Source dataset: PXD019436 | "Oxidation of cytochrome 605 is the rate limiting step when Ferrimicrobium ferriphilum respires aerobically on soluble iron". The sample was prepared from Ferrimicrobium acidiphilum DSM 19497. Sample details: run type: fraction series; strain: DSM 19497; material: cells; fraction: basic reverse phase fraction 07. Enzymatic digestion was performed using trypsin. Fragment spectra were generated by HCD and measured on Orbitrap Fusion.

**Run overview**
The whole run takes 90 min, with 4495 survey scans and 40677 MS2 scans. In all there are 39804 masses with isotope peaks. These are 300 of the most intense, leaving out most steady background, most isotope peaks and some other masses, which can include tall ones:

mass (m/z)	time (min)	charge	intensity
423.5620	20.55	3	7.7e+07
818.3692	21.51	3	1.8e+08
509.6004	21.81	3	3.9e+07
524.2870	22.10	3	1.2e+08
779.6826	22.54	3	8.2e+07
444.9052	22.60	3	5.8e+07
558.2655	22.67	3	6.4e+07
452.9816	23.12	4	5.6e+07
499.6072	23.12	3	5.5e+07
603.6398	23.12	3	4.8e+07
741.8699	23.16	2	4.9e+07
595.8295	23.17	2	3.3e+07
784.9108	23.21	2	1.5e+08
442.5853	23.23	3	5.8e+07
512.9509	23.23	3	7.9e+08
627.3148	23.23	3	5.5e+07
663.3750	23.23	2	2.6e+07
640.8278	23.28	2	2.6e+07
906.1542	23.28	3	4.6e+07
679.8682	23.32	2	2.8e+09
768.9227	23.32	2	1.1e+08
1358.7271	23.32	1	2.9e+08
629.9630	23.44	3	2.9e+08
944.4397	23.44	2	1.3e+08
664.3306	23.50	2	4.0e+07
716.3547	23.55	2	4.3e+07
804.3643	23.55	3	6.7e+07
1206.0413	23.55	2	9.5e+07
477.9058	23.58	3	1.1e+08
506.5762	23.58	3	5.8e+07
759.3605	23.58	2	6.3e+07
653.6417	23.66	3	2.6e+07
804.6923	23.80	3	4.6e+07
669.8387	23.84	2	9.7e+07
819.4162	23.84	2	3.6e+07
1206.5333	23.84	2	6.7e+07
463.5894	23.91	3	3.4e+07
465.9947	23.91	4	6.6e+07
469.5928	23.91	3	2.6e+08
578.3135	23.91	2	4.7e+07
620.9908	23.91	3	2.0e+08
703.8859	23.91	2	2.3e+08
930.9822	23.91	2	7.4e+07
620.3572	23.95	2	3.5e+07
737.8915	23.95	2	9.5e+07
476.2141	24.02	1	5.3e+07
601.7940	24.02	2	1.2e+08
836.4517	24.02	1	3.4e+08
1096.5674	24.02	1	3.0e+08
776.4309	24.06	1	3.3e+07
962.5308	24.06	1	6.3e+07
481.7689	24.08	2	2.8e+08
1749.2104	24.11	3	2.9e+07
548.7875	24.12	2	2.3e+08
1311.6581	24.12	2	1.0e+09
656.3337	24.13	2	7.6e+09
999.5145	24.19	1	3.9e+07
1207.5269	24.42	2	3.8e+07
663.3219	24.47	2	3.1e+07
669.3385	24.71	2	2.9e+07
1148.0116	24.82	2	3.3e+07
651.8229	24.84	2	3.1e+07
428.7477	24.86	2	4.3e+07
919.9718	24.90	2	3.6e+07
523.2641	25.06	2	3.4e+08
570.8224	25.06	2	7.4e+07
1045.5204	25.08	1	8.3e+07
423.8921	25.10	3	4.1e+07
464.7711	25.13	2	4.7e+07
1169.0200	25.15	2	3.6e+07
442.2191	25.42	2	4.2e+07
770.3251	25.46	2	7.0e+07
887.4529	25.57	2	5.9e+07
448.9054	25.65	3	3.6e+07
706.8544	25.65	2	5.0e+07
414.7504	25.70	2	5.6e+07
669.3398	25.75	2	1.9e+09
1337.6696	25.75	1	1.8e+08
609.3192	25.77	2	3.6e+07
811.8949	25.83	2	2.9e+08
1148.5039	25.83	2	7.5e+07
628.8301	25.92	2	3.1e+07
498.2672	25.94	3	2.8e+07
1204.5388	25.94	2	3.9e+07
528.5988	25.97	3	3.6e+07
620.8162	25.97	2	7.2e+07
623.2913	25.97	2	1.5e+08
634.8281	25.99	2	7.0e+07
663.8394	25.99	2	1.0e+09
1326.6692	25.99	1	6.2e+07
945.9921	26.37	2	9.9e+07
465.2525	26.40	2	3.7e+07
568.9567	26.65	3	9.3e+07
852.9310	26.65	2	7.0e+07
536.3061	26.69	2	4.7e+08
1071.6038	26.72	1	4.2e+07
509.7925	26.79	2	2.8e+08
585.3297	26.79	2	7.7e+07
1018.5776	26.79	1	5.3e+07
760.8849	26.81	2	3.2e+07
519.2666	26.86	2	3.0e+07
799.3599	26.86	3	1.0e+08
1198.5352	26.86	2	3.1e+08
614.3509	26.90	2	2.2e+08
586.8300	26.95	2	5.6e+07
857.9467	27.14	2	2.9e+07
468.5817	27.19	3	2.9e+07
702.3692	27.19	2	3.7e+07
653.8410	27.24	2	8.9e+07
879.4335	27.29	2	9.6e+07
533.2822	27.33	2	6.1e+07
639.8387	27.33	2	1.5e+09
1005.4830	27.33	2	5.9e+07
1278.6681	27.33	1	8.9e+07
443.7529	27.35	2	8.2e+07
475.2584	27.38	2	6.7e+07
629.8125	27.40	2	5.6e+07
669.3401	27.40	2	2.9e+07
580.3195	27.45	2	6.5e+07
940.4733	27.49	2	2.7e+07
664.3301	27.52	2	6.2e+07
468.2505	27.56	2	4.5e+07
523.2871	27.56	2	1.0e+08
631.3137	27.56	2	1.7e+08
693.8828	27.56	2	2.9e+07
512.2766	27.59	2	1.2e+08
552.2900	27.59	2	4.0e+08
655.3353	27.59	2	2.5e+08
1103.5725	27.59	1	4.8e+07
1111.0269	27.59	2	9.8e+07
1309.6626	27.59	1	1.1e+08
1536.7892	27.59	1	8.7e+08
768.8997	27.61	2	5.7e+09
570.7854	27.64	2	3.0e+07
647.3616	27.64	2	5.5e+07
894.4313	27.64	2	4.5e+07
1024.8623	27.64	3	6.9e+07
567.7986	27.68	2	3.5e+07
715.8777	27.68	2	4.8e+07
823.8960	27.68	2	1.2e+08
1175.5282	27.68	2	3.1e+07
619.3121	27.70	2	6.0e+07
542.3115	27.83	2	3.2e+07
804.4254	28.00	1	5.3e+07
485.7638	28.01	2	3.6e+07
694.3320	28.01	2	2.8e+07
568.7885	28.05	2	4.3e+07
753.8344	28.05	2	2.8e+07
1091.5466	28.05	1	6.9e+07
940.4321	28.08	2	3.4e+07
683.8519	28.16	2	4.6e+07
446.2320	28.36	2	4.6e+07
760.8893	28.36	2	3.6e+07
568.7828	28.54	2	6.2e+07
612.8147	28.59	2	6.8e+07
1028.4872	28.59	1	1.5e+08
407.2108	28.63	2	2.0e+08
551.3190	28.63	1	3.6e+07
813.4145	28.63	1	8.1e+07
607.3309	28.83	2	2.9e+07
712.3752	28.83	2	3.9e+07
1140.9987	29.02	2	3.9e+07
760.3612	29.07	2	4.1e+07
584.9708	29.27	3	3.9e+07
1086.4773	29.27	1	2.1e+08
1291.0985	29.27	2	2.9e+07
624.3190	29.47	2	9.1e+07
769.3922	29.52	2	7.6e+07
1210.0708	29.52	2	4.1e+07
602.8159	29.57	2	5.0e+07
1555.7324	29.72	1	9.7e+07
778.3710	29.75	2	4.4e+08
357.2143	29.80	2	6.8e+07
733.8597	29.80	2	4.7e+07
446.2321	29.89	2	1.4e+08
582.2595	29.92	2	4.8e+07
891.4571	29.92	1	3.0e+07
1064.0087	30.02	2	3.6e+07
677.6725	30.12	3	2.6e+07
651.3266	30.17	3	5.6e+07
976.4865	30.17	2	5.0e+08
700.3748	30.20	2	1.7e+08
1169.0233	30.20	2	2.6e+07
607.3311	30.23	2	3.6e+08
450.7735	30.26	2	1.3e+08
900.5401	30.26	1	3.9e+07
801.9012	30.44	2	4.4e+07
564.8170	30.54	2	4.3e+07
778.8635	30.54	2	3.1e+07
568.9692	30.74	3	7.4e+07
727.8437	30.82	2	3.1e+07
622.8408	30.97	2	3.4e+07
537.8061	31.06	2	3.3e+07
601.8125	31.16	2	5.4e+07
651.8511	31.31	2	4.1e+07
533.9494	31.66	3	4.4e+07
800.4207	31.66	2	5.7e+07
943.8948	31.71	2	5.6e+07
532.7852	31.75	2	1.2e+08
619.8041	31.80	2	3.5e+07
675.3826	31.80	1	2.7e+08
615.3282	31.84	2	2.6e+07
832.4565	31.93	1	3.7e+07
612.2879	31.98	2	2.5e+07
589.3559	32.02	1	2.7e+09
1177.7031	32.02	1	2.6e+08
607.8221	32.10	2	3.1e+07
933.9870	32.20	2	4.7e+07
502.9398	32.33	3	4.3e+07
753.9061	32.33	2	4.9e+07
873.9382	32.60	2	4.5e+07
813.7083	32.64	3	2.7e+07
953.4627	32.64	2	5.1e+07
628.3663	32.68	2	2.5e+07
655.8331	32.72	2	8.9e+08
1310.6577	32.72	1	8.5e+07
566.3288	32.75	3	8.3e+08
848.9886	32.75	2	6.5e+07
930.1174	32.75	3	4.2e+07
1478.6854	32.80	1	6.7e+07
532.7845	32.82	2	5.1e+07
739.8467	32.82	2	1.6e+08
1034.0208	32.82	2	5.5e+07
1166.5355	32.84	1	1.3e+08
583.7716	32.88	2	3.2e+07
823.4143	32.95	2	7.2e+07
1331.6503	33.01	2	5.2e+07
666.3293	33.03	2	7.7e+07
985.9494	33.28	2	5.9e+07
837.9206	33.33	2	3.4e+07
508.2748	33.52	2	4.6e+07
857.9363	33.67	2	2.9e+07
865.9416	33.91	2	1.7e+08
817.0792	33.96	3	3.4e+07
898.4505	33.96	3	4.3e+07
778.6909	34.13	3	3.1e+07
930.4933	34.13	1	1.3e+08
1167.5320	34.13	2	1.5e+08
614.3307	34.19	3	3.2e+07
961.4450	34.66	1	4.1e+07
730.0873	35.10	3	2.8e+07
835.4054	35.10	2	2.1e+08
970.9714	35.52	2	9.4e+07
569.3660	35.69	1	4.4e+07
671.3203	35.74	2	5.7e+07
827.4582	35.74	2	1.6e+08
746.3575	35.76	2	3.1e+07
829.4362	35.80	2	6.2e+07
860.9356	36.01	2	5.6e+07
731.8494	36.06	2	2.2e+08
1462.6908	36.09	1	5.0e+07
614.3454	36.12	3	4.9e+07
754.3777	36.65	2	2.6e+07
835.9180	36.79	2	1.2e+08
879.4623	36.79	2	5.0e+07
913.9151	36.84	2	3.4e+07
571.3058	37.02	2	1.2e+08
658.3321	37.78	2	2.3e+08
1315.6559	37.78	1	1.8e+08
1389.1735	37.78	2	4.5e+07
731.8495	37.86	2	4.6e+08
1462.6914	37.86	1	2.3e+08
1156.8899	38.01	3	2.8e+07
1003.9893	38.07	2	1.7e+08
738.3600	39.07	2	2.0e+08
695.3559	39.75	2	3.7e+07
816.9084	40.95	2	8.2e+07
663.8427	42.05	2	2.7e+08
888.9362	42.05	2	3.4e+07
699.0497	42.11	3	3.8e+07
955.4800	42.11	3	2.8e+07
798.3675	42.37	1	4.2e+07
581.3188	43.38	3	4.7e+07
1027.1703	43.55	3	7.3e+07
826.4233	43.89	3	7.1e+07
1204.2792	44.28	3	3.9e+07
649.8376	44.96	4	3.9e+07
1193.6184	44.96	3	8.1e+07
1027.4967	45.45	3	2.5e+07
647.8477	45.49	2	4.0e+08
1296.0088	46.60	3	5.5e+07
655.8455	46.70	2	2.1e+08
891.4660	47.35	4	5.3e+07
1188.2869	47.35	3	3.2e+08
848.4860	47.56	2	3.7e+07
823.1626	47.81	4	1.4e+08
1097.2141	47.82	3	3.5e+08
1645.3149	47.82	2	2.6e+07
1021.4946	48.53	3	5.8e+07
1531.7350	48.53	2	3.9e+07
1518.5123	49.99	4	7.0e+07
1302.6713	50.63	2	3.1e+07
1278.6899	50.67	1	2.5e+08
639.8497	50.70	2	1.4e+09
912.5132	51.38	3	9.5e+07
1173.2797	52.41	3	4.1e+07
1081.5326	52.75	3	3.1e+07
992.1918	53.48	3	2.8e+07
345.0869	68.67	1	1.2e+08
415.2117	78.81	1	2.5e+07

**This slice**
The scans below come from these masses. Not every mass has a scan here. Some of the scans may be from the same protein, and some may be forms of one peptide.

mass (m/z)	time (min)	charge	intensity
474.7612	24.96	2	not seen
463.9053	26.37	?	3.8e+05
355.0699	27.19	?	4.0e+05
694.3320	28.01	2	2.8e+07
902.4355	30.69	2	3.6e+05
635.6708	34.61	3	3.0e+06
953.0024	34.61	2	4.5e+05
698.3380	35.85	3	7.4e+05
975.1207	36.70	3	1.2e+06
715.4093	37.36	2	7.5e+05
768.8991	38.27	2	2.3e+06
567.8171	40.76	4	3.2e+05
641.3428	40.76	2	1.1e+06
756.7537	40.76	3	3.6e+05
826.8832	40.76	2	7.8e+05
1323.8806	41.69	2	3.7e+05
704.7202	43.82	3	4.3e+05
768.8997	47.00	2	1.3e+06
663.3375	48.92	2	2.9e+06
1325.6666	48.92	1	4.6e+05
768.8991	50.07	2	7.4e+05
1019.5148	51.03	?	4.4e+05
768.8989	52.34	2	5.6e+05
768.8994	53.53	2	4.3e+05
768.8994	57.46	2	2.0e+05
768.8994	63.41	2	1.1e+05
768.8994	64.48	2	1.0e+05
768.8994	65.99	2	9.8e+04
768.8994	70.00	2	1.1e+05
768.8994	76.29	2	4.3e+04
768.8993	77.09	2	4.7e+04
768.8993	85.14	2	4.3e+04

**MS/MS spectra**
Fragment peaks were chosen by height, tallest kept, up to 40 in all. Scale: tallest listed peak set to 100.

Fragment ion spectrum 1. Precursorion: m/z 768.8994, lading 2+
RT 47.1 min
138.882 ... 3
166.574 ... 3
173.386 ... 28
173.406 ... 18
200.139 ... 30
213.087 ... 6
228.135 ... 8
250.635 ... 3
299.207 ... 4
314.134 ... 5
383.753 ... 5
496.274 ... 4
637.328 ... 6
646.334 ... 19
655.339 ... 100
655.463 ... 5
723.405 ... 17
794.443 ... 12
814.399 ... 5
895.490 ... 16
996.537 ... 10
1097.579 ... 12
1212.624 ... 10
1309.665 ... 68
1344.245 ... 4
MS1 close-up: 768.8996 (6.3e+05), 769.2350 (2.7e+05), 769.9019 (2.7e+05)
Possible peptides: unidentified

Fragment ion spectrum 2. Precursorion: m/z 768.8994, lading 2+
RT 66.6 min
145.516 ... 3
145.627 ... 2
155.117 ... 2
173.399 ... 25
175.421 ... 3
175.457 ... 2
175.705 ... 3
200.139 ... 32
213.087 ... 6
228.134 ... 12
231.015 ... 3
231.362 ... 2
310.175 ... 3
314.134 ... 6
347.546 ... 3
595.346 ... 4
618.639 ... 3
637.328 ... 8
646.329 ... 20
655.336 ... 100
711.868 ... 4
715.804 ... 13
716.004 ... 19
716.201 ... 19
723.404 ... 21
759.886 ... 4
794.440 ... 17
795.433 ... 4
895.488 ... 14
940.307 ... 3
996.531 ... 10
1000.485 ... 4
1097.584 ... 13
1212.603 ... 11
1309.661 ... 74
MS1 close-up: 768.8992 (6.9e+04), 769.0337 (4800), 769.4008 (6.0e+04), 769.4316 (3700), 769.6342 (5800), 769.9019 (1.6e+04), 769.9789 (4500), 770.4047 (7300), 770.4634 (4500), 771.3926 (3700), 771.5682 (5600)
Possible peptides: unidentified

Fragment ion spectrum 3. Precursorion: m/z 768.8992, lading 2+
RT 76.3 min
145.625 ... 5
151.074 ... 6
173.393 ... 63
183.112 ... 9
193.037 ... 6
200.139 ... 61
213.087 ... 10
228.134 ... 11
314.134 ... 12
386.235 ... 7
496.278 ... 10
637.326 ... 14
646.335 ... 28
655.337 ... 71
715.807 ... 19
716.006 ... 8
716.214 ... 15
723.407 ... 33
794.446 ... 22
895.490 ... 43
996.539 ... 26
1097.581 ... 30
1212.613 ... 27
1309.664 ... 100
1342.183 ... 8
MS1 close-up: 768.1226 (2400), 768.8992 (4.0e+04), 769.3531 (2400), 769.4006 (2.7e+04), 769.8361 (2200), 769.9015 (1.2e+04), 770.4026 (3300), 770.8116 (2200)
Possible peptides: no reliable match

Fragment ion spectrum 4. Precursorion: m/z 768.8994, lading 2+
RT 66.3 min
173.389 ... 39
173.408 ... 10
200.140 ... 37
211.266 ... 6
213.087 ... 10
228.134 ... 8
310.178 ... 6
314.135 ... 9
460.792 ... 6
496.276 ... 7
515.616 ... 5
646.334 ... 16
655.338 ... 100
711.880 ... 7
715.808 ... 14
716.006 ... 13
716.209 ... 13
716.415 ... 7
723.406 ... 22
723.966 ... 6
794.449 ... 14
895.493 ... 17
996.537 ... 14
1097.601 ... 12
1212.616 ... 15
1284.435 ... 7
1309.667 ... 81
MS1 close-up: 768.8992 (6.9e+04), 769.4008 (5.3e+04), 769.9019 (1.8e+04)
Possible peptides: no confident match

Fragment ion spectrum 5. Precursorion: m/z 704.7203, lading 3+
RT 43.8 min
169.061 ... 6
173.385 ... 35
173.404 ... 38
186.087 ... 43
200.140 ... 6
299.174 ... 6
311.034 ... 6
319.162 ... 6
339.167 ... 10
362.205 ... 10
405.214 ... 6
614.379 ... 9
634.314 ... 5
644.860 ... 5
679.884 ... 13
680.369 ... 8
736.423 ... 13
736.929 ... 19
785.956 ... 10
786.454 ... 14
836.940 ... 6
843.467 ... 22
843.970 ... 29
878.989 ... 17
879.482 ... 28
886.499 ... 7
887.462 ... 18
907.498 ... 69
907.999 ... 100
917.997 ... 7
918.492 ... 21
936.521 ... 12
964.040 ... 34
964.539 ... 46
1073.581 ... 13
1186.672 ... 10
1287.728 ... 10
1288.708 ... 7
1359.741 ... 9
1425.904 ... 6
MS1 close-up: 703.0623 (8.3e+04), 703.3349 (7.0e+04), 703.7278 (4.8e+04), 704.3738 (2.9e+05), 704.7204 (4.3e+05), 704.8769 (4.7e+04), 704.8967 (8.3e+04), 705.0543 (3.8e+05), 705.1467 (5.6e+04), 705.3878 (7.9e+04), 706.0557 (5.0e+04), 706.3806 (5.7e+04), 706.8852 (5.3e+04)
Possible peptides: {"ANLGADVLATLHNSFLLTNK": 0.99}
Identified fragments:
m/z 362.205: y3
m/z 936.521: y8
m/z 1073.581: y9
m/z 1186.672: y10
m/z 1287.728: y11
m/z 679.884: y12++
m/z 736.423: y13++
m/z 785.956: y14++
m/z 843.467: y15++
m/z 878.989: y16++
m/z 907.498: y17++
m/z 964.040: y18++
m/z 186.087: b2
m/z 299.174: b3
m/z 169.061: b2-NH3
m/z 339.167: b4-NH3
m/z 917.997: b18-NH3++
m/z 736.929: y13++ M+1
m/z 786.454: y14++ M+1
m/z 843.970: y15++ M+1
m/z 879.482: y16++ M+1
m/z 907.999: y17++ M+1
m/z 964.539: y18++ M+1

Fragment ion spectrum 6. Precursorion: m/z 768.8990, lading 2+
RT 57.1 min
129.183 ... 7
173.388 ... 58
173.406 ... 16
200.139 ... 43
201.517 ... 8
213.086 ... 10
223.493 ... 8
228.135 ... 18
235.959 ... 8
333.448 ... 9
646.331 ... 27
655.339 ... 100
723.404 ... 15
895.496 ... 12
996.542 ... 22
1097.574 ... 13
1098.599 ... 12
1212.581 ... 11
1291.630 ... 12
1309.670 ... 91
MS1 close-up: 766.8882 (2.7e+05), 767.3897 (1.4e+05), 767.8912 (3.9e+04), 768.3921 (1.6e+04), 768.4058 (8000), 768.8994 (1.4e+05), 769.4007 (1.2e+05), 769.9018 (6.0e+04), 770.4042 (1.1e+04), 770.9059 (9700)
Possible peptides: unidentified

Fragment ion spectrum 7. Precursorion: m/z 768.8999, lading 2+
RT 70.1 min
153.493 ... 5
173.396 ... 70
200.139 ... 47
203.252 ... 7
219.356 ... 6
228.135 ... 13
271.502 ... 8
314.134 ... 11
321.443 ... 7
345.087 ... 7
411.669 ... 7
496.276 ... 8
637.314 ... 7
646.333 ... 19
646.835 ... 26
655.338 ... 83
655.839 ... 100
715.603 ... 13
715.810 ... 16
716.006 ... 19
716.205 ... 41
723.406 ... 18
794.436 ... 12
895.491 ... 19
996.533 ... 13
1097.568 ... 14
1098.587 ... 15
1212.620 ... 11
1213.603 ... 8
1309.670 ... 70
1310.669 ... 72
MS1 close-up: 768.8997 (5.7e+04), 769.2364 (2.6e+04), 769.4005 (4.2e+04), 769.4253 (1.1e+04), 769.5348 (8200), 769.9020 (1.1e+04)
Possible peptides: no reliable match

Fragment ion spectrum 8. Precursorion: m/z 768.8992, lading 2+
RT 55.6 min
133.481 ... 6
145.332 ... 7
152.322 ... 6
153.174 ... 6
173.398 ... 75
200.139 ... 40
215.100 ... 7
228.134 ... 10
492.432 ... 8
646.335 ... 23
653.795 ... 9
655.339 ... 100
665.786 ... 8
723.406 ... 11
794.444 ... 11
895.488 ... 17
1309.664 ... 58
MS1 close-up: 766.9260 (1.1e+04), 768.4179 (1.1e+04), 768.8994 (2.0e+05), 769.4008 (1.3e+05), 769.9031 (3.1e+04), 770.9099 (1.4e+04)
Possible peptides: unidentified

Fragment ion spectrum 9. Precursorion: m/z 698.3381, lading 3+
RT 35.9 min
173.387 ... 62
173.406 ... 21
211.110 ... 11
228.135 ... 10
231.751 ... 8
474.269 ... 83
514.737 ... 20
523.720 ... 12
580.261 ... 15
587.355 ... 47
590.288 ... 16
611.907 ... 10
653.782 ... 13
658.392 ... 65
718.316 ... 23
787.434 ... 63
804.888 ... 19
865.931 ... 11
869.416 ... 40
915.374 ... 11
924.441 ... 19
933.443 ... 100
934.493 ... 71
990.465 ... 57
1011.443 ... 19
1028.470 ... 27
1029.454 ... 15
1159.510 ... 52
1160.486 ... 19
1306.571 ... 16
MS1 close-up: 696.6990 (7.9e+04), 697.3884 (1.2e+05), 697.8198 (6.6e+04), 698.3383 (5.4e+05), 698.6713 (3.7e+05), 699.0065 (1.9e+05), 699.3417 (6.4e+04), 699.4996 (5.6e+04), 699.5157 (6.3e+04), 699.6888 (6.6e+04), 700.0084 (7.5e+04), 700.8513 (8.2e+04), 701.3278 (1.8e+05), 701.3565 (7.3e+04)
Possible peptides: {"LNQEEREEMFEALGIER": 0.99}
Identified fragments:
m/z 474.269: y4
m/z 587.355: y5
m/z 658.392: y6
m/z 787.434: y7
m/z 804.888: y13++
m/z 869.416: y14++
m/z 933.443: y15++
m/z 990.465: y16++
m/z 228.135: b2
m/z 1028.470: b8
m/z 514.737: b8++
m/z 1159.510: b9
m/z 580.261: b9++
m/z 1306.571: b10
m/z 718.316: b11++
m/z 924.441: y15-H2O++
m/z 211.110: b2-NH3
m/z 1011.443: b8-NH3

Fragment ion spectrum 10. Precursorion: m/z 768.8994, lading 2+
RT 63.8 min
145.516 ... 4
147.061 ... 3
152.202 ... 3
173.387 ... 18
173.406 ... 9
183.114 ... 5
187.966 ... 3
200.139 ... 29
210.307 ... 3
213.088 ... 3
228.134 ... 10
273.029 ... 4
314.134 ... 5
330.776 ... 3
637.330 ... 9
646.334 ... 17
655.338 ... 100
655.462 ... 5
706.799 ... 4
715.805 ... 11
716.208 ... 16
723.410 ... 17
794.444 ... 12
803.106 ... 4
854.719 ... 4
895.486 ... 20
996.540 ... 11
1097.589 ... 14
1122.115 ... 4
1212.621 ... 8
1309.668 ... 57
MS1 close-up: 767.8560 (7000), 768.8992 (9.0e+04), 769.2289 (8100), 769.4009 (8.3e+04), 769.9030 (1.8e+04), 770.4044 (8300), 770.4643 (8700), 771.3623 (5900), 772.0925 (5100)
Possible peptides: unidentified

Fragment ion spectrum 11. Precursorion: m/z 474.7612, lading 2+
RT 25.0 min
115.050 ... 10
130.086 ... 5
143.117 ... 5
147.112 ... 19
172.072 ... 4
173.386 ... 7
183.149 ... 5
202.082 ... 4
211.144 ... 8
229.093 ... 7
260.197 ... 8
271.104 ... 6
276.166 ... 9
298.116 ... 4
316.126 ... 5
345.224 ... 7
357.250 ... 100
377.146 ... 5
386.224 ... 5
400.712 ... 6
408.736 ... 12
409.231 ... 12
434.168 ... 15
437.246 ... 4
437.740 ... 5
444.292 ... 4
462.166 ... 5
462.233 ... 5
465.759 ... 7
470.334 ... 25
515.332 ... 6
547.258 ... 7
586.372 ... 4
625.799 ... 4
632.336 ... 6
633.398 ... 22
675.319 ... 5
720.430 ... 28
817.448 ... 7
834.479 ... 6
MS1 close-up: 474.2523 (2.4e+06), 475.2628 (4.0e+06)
Possible peptides: {"GGNSYIPLK": 0.99}
Identified fragments:
m/z 147.112: y1
m/z 260.197: y2
m/z 357.250: y3
m/z 470.334: y4
m/z 633.398: y5
m/z 720.430: y6
m/z 834.479: y7
m/z 115.050: b2
m/z 229.093: b3
m/z 316.126: b4
m/z 130.086: y1-NH3
m/z 817.448: y7-NH3
m/z 408.736: y7-H2O++
m/z 409.231: y7-NH3++
m/z 437.246: y8-H2O++
m/z 437.740: y8-NH3++
m/z 298.116: b4-H2O
m/z 462.166: b5-NH3
m/z 465.759: parent-H2O++
m/z 172.072: GN internal
m/z 183.149: IP-CO internal
m/z 202.082: NS internal
m/z 211.144: IP internal

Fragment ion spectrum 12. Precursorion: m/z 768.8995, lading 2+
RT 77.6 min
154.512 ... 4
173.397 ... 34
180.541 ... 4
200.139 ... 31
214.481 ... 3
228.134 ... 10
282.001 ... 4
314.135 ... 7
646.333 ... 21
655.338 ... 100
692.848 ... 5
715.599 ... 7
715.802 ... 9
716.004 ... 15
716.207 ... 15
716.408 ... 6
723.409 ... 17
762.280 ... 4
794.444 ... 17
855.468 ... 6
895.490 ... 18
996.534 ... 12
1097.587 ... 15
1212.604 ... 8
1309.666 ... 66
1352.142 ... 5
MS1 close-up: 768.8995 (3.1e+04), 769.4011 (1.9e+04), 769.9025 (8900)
Possible peptides: unknown

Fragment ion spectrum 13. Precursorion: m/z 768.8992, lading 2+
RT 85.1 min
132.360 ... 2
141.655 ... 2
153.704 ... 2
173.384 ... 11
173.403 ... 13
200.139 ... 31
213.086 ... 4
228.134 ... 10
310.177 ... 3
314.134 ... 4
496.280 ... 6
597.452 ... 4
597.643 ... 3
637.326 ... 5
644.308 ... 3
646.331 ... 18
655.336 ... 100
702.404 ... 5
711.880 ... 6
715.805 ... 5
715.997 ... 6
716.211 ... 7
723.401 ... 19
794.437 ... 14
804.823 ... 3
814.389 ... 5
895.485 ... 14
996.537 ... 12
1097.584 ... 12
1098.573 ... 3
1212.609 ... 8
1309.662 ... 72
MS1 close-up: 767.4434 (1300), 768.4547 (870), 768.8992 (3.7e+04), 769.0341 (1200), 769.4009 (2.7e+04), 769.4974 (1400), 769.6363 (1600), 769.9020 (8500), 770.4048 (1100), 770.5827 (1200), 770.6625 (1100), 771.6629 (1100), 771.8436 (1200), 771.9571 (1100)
Possible peptides: no confident match

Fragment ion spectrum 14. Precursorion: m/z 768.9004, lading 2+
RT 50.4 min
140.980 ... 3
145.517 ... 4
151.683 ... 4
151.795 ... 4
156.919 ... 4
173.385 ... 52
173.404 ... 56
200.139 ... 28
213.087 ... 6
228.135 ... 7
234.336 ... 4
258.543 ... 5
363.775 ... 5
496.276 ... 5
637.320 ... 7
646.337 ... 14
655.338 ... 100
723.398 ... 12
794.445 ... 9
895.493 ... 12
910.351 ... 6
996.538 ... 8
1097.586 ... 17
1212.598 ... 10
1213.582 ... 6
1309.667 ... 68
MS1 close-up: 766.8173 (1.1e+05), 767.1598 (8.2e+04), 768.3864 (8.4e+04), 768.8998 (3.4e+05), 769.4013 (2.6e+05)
Possible peptides: not identified

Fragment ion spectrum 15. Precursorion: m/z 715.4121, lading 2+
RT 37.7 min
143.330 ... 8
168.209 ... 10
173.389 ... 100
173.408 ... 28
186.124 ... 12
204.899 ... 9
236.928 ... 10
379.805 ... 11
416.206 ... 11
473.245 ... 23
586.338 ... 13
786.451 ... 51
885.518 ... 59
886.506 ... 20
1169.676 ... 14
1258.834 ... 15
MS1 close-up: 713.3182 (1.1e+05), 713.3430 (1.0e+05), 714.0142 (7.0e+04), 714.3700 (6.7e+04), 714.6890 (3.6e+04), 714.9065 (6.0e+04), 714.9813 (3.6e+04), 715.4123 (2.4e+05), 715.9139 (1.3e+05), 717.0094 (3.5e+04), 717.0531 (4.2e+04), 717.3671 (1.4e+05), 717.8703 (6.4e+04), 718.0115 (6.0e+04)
Possible peptides: {"IFANVVSIIPSGGR": 0.90}
Identified fragments:
m/z 473.245: y5
m/z 586.338: y6
m/z 786.451: y8
m/z 885.518: y9
m/z 1169.676: y12

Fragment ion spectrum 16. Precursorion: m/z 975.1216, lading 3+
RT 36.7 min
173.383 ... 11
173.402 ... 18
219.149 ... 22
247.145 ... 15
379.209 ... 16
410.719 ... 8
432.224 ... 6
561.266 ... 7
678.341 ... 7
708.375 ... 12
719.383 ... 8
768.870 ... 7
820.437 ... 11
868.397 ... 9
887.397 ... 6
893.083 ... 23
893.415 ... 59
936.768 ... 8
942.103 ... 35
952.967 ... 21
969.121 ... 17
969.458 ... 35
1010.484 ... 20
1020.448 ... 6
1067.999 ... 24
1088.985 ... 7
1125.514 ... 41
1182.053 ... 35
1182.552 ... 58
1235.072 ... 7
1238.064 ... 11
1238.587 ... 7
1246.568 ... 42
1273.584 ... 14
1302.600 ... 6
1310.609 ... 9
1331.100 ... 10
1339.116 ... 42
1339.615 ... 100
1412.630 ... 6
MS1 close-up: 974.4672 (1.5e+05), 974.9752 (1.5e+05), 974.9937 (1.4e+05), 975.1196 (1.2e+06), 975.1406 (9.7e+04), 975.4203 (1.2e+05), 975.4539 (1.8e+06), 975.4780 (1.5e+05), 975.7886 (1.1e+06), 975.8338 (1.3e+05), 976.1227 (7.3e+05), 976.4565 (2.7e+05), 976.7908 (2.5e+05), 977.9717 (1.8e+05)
Possible peptides: {"VFGQELDDDGNVVREWEDTPKDFGR": 0.99}
Identified fragments:
m/z 379.209: y3
m/z 719.383: y6
m/z 820.437: y7
m/z 410.719: y7++
m/z 952.967: y16++
m/z 1010.484: y17++
m/z 1067.999: y18++
m/z 1125.514: y19++
m/z 1182.053: y20++
m/z 1246.568: y21++
m/z 1310.609: y22++
m/z 1339.116: y23++
m/z 893.083: y23+++
m/z 1412.630: y24++
m/z 942.103: y24+++
m/z 247.145: b2
m/z 432.224: b4
m/z 561.266: b5
m/z 1238.064: y21-NH3++
m/z 219.149: a2
m/z 969.121: parent-H2O+++
m/z 969.458: parent-NH3+++
m/z 893.415: y23+++ M+1
m/z 1182.552: y20++ M+1
m/z 1339.615: y23++ M+1

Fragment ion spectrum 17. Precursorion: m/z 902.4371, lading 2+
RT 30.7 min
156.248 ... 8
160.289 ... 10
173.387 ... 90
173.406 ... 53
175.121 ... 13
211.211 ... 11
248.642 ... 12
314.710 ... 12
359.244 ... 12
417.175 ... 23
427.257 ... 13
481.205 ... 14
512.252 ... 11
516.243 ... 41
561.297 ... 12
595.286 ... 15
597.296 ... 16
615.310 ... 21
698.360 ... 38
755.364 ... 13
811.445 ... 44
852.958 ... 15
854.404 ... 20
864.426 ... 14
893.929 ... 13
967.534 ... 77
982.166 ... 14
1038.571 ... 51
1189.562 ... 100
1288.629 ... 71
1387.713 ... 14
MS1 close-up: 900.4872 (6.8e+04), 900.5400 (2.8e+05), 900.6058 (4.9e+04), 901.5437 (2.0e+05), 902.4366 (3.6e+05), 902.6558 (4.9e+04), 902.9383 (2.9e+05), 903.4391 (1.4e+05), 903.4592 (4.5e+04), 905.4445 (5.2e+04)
Possible peptides: {"SGSNAVVC[Trioxidation]AGVIHSDLAR": 0.90}
Identified fragments:
m/z 175.121: y1
m/z 359.244: y3
m/z 561.297: y5
m/z 698.360: y6
m/z 811.445: y7
m/z 967.534: y9
m/z 1038.571: y10
m/z 1189.562: y11
m/z 595.286: y11++
m/z 1288.629: y12
m/z 1387.713: y13
m/z 417.175: b5
m/z 516.243: b6
m/z 615.310: b7
m/z 597.296: b7-H2O
m/z 893.929: parent-NH3++

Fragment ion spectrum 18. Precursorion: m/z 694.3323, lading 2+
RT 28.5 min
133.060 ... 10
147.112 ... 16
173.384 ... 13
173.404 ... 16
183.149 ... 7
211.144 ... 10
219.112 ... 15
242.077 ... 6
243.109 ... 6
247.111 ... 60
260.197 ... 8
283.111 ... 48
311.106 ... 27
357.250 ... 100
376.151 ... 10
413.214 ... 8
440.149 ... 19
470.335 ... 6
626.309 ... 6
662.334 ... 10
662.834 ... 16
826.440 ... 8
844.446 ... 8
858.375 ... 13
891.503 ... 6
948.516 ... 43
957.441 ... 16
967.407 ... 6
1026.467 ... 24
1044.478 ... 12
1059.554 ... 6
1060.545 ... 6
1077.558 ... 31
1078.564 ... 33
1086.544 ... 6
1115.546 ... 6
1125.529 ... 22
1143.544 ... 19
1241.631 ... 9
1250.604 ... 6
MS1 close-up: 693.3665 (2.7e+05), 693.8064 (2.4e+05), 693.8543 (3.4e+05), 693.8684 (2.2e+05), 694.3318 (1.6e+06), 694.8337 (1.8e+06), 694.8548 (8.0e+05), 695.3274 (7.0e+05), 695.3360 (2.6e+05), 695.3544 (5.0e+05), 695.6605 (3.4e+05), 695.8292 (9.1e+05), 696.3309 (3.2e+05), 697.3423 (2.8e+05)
Against scan 11, this peptide measures about 439.14 Da heavier. Recurring here: that scan's y1, y2, y3 and y4.
Possible peptides: {"M[Oxidation]YEGGNSYIPLK": 0.99}
Identified fragments:
m/z 147.112: y1
m/z 260.197: y2
m/z 357.250: y3
m/z 470.335: y4
m/z 948.516: y9
m/z 1077.558: y10
m/z 311.106: b2
m/z 440.149: b3
m/z 1059.554: y10-H2O
m/z 376.151: b3-CH4SO
m/z 283.111: a2
m/z 662.334: parent-CH4SO++
m/z 183.149: IP-CO internal
m/z 211.144: IP internal
m/z 662.834: parent-CH4SO++ M+1
m/z 1078.564: y10 M+1

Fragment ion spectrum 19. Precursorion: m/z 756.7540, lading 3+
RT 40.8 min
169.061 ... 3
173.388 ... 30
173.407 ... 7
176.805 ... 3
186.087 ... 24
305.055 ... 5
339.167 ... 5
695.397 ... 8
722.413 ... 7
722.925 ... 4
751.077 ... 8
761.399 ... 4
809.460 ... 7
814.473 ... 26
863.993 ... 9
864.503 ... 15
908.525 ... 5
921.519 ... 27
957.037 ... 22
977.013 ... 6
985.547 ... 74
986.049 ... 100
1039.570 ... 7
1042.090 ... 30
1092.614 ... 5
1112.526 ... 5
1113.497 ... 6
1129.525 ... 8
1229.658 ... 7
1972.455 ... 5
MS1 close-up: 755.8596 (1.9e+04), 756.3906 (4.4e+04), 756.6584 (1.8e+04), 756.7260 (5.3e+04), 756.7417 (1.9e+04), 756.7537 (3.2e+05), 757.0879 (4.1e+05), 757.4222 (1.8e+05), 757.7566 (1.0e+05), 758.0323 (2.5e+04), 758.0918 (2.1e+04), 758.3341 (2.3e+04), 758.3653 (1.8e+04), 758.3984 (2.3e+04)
Compared with scan 5, this peptide measures about 156.10 Da heavier. Shared peaks include scan 5's b2. Moved by the same mass, divided by the ion's charge: that scan's y8 to 1092.614 (y9 here), y9 to 1229.658 (y10 here), y13++ to 814.473 (y14++ here), y14++ to 863.993 (y15++ here), y15++ to 921.519 (y16++ here).
Possible peptides: {"ANLGADVLATLHNSFLLTNKR": 0.90}
Identified fragments:
m/z 1092.614: y9
m/z 1229.658: y10
m/z 722.413: y12++
m/z 814.473: y14++
m/z 863.993: y15++
m/z 921.519: y16++
m/z 957.037: y17++
m/z 985.547: y18++
m/z 1042.090: y19++
m/z 186.087: b2
m/z 1039.570: b11
m/z 977.013: y18-NH3++
m/z 169.061: b2-NH3
m/z 339.167: b4-NH3
m/z 751.077: parent-NH3+++
m/z 864.503: y15++ M+1
m/z 986.049: y18++ M+1

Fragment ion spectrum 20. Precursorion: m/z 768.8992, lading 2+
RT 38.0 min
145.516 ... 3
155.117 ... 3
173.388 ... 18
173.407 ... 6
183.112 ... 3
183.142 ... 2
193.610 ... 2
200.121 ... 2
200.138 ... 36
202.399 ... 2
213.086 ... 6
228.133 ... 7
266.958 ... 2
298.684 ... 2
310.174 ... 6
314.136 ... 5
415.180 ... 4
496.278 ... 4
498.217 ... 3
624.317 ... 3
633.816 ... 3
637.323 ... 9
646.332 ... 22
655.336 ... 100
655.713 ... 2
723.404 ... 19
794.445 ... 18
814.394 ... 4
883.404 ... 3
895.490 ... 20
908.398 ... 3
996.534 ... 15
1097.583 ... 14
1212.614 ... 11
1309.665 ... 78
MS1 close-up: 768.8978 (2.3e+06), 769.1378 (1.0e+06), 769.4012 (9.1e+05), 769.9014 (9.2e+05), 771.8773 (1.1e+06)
Possible peptides: unknown

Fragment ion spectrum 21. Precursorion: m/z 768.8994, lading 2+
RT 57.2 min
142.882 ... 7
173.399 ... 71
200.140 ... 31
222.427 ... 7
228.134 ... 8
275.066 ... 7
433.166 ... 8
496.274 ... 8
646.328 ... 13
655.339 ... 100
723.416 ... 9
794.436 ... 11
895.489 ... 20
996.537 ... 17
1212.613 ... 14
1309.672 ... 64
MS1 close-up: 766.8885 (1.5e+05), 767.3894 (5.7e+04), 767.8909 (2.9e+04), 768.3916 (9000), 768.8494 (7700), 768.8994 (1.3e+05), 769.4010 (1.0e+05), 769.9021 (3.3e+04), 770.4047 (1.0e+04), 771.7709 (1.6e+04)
Possible peptides: no reliable match

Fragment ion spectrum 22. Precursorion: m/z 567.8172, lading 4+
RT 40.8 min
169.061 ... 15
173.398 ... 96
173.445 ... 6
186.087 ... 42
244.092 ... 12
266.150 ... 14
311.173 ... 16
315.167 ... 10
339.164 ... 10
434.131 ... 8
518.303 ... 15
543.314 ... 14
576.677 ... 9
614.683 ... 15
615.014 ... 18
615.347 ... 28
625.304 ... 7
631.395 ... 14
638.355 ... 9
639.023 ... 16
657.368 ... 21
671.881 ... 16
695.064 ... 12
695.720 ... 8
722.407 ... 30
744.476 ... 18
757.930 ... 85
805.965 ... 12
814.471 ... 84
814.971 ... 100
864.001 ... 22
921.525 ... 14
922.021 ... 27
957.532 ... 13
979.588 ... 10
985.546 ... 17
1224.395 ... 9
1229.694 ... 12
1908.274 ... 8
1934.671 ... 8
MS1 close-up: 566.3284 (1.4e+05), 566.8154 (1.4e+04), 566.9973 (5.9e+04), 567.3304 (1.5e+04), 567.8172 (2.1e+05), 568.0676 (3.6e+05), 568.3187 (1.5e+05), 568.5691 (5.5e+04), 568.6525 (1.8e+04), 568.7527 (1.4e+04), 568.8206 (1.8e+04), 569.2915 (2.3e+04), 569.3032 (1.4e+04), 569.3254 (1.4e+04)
Same neutral mass as scan 19, at another charge and at about the same time. Shared peaks include that scan's b2, y12++, y14++, y15++, y16++ and y18++.
Possible peptides: {"ANLGADVLATLHNSFLLTNKR": 0.99}
Identified fragments:
m/z 518.303: y4
m/z 631.395: y5
m/z 744.476: y6
m/z 1229.694: y10
m/z 615.347: y10++
m/z 671.881: y11++
m/z 722.407: y12++
m/z 757.930: y13++
m/z 814.471: y14++
m/z 543.314: y14+++
m/z 864.001: y15++
m/z 921.525: y16++
m/z 614.683: y16+++
m/z 638.355: y17+++
m/z 985.546: y18++
m/z 657.368: y18+++
m/z 695.064: y19+++
m/z 186.087: b2
m/z 805.965: y14-NH3++
m/z 169.061: b2-NH3
m/z 339.164: b4-NH3
m/z 244.092: GAD internal
m/z 615.014: y16+++ M+1
m/z 814.971: y14++ M+1
m/z 922.021: y16++ M+1

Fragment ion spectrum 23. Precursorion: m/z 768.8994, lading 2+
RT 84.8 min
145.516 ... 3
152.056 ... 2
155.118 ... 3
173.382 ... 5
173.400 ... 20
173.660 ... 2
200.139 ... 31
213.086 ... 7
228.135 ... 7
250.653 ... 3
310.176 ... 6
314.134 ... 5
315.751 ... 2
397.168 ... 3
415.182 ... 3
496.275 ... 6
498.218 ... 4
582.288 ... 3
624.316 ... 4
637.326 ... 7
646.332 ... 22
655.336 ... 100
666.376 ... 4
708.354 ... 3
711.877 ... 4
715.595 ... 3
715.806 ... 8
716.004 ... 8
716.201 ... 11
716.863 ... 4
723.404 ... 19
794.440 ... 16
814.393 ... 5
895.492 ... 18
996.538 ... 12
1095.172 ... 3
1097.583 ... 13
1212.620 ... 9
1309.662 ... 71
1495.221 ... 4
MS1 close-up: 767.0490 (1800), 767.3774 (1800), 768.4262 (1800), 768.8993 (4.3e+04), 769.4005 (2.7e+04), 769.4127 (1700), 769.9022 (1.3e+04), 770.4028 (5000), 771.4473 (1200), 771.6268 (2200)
Possible peptides: not identified

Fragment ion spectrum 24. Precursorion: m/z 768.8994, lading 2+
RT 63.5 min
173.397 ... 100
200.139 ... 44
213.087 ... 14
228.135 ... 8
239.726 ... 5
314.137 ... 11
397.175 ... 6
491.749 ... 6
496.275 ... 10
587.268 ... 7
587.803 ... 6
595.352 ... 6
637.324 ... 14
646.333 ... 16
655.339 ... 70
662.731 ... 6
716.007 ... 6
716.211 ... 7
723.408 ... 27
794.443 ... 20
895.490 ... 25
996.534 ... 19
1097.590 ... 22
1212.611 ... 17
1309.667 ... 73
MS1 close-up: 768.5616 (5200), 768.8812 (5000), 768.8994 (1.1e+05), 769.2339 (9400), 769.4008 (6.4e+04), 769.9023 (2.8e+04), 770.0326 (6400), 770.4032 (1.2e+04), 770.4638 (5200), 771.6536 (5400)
Possible peptides: no peptide assigned

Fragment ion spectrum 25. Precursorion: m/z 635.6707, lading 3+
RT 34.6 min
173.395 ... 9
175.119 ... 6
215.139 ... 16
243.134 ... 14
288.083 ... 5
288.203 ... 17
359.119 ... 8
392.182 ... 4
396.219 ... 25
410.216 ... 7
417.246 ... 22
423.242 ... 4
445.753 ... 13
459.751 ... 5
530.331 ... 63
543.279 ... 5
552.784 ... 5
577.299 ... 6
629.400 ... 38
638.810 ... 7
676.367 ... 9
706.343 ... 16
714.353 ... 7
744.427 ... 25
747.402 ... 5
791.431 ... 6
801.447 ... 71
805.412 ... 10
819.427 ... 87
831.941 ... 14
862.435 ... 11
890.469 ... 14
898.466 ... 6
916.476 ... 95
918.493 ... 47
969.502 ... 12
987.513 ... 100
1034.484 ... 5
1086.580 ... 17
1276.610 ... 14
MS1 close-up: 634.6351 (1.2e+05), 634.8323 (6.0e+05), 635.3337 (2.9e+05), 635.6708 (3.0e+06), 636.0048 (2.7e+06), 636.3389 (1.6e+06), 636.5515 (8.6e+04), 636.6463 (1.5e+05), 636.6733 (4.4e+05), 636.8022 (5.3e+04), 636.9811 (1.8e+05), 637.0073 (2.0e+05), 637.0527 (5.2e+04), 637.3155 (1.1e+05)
Possible peptides: {"LEGKDYLVADGDVLEIR": 0.99}
Identified fragments:
m/z 175.119: y1
m/z 288.203: y2
m/z 417.246: y3
m/z 530.331: y4
m/z 629.400: y5
m/z 744.427: y6
m/z 801.447: y7
m/z 916.476: y8
m/z 987.513: y9
m/z 1086.580: y10
m/z 831.941: y15++
m/z 243.134: b2
m/z 543.279: b5
m/z 706.343: b6
m/z 819.427: b7
m/z 410.216: b7++
m/z 918.493: b8
m/z 459.751: b8++
m/z 552.784: b10++
m/z 1276.610: b12
m/z 638.810: b12++
m/z 898.466: y8-H2O
m/z 969.502: y9-H2O
m/z 215.139: a2
m/z 791.431: a7
m/z 288.083: DGD internal
m/z 359.119: ADGD internal
m/z 392.182: DYL internal

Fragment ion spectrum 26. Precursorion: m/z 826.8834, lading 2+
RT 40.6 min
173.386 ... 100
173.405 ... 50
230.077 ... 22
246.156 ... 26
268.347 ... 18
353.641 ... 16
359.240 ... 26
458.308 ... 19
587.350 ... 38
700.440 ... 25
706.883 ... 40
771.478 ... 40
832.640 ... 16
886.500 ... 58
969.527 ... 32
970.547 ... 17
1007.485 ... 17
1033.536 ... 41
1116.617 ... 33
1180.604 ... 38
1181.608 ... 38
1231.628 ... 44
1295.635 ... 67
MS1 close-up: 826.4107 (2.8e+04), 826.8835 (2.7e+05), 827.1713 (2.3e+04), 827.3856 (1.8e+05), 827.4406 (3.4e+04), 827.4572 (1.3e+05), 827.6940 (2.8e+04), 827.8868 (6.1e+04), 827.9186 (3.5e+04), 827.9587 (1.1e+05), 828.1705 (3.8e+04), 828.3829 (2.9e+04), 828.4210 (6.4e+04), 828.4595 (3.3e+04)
Possible peptides: {"DNQDFM[Oxidation]DALEVIAR": 0.99}
Identified fragments:
m/z 246.156: y2
m/z 359.240: y3
m/z 458.308: y4
m/z 587.350: y5
m/z 700.440: y6
m/z 771.478: y7
m/z 886.500: y8
m/z 1033.536: y9
m/z 1180.604: y10
m/z 1295.635: y11
m/z 230.077: b2
m/z 1231.628: y11-CH4SO
m/z 1181.608: y10 M+1

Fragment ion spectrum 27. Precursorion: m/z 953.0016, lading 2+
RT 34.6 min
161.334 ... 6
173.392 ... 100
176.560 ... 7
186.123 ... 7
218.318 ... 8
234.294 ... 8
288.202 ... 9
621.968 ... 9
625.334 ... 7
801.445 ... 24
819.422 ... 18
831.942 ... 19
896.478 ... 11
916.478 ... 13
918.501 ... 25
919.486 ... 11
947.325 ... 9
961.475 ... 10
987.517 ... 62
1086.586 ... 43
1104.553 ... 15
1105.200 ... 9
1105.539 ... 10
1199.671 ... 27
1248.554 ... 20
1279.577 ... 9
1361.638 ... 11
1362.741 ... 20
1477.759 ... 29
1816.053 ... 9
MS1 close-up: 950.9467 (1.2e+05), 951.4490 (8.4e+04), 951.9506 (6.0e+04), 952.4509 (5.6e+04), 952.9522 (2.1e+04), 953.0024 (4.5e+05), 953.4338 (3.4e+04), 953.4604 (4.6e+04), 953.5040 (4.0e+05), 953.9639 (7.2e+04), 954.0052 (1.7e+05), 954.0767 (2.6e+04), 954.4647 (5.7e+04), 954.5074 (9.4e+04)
The same neutral mass as scan 25, in a different charge state and at about the same time. The peaks in common include that scan's b7, b8, y2, y7, y8, y9, y10 and y15++.
Possible peptides: {"LEGKDYLVADGDVLEIR": 0.99}
Identified fragments:
m/z 288.202: y2
m/z 801.445: y7
m/z 916.478: y8
m/z 987.517: y9
m/z 1086.586: y10
m/z 1199.671: y11
m/z 1362.741: y12
m/z 1477.759: y13
m/z 831.942: y15++
m/z 819.422: b7
m/z 918.501: b8
m/z 1104.553: b10
m/z 186.123: GK internal

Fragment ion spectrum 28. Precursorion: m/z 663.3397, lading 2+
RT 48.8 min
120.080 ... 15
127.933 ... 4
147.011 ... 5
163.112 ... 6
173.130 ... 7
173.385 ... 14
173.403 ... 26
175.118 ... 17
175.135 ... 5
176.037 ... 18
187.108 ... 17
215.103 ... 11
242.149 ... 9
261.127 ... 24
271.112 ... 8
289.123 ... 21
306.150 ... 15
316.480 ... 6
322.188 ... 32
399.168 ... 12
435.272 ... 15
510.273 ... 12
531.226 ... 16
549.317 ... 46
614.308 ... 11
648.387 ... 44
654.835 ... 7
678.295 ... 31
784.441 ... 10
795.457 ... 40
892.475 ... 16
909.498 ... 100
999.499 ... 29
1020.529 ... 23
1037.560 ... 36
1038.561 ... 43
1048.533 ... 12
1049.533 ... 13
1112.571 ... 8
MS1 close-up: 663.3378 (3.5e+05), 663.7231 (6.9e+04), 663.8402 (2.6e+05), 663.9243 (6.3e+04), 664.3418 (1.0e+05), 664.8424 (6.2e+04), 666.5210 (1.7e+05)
Possible peptides: {"[Formyl]-M[Oxidation]LQNFVNIFR": 0.90}
Identified fragments:
m/z 175.118: y1
m/z 322.188: y2
m/z 435.272: y3
m/z 549.317: y4
m/z 648.387: y5
m/z 795.457: y6
m/z 909.498: y7
m/z 1037.560: y8
m/z 176.037: b1
m/z 289.123: b2
m/z 531.226: b4
m/z 678.295: b5
m/z 892.475: y7-NH3
m/z 1020.529: y8-NH3
m/z 271.112: b2-H2O
m/z 399.168: b3-H2O
m/z 261.127: a2
m/z 654.835: parent-NH3++
m/z 242.149: LQ internal
m/z 120.080: Imm-F
m/z 1038.561: y8 M+1

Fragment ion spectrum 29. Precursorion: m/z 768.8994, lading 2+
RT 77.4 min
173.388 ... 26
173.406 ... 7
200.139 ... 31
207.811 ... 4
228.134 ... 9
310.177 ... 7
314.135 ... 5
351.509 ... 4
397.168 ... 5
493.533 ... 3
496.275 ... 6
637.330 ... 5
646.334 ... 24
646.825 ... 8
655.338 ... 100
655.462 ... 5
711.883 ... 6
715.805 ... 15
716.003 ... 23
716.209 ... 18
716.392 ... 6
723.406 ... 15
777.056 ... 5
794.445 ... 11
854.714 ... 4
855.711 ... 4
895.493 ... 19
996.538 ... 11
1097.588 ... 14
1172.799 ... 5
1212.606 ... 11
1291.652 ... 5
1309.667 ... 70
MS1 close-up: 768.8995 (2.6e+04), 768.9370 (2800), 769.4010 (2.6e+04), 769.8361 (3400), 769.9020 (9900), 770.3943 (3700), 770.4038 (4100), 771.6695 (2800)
Possible peptides: unassigned

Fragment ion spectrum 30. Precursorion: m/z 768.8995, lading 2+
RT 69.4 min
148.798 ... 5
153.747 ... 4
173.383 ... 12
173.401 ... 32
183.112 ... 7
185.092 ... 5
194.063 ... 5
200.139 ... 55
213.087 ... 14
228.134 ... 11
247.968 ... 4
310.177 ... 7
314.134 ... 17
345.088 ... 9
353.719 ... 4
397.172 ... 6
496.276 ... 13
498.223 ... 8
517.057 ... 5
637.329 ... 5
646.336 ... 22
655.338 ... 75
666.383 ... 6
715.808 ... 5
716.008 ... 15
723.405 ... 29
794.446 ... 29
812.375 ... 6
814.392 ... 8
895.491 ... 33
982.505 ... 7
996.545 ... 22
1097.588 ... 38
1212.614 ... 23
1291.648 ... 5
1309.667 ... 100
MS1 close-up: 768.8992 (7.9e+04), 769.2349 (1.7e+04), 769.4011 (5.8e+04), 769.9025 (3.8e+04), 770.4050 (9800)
Possible peptides: no peptide assigned

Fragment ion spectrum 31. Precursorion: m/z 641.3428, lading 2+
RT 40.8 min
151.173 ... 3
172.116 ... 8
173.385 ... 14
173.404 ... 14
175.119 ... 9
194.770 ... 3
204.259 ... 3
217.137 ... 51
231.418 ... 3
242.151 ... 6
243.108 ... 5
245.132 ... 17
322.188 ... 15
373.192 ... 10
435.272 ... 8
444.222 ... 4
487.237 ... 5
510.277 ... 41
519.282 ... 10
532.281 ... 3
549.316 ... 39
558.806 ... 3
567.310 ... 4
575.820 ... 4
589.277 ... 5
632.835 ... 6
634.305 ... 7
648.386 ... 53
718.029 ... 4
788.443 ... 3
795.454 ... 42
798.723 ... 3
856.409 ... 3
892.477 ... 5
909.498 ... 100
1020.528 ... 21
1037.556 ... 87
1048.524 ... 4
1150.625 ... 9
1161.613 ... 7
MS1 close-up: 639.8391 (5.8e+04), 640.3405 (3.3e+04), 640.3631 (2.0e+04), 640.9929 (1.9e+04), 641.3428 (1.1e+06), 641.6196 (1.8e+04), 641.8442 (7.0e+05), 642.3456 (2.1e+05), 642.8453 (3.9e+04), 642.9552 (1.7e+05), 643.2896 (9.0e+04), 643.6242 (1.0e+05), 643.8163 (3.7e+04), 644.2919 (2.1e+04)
Relative to scan 28, this peptide measures about 43.99 Da lighter. Shared peaks include scan 28's y1, y2, y3, y4, y5, y6, y7 and y8. Shifted by that mass: scan 28's b2 to 245.132, b4 to 487.237, b5 to 634.305.
Possible peptides: {"MLQNFVNIFR": 0.99}
Identified fragments:
m/z 175.119: y1
m/z 322.188: y2
m/z 435.272: y3
m/z 549.316: y4
m/z 648.386: y5
m/z 795.454: y6
m/z 909.498: y7
m/z 1037.556: y8
m/z 519.282: y8++
m/z 575.820: y9++
m/z 245.132: b2
m/z 373.192: b3
m/z 487.237: b4
m/z 634.305: b5
m/z 892.477: y7-NH3
m/z 1020.528: y8-NH3
m/z 567.310: y9-NH3++
m/z 217.137: a2
m/z 632.835: parent-NH3++
m/z 242.151: LQ internal
m/z 243.108: QN internal

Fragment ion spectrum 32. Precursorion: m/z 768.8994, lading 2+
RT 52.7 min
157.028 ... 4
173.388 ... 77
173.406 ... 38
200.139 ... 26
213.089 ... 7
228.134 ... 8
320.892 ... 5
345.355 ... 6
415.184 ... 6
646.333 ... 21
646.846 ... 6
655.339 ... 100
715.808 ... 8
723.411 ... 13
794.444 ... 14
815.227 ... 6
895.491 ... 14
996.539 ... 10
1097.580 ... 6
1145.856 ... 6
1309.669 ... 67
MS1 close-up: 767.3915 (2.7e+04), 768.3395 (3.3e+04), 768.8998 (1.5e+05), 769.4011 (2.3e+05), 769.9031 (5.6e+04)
Possible peptides: no confident match

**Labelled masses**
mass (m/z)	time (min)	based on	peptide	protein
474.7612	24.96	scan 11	GGNSYIPLK	secY
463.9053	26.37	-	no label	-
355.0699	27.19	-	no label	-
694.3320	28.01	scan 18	M[Oxidation]YEGGNSYIPLK	secY
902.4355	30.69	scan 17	SGSNAVVC[Trioxidation]AGVIHSDLAR	ychF
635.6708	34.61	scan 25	LEGKDYLVADGDVLEIR	ychF
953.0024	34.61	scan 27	LEGKDYLVADGDVLEIR	ychF
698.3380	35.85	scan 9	LNQEEREEMFEALGIER	ychF
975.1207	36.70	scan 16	VFGQELDDDGNVVREWEDTPKDFGR	nusA
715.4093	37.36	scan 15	IFANVVSIIPSGGR	secY
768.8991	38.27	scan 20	no label	-
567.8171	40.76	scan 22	ANLGADVLATLHNSFLLTNKR	ychF
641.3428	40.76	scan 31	MLQNFVNIFR	secY
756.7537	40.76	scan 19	ANLGADVLATLHNSFLLTNKR	ychF
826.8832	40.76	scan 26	DNQDFM[Oxidation]DALEVIAR	nusA
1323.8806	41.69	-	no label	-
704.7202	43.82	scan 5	ANLGADVLATLHNSFLLTNK	ychF
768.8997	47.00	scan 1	no label	-
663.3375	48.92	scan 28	[Formyl]-M[Oxidation]LQNFVNIFR	secY
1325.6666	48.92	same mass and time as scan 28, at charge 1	[Formyl]-M[Oxidation]LQNFVNIFR	secY
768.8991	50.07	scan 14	no label	-
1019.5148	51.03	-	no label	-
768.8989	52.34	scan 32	no label	-
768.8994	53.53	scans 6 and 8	no label	-
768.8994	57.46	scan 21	no label	-
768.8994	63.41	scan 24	no label	-
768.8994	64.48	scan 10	no label	-
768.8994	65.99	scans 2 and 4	no label	-
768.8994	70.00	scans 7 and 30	no label	-
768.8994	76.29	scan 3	no label	-
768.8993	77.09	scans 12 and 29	no label	-
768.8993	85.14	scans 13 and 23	no label	-

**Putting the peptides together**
- Scans 5, 9, 17, 19, 22, 25 and 27: 5 peptides of Ribosome-binding ATPase YchF (ychF, A0A0D8FXZ4). These scans cover residues 176-196, 242-258, 292-309 and 339-355 of its 358 residues.
- Scans 11, 15, 18, 28 and 31: 4 peptides of Protein translocase subunit SecY (secY, A0A0D8FYR4). These scans cover residues 1-10, 194-207 and 255-266 of its 431 residues.
- Scans 16 and 26: 2 peptides of Transcription termination/antitermination protein NusA (nusA, A0A0D8FWS4). These scans cover residues 4-17 and 61-85 of its 387 residues.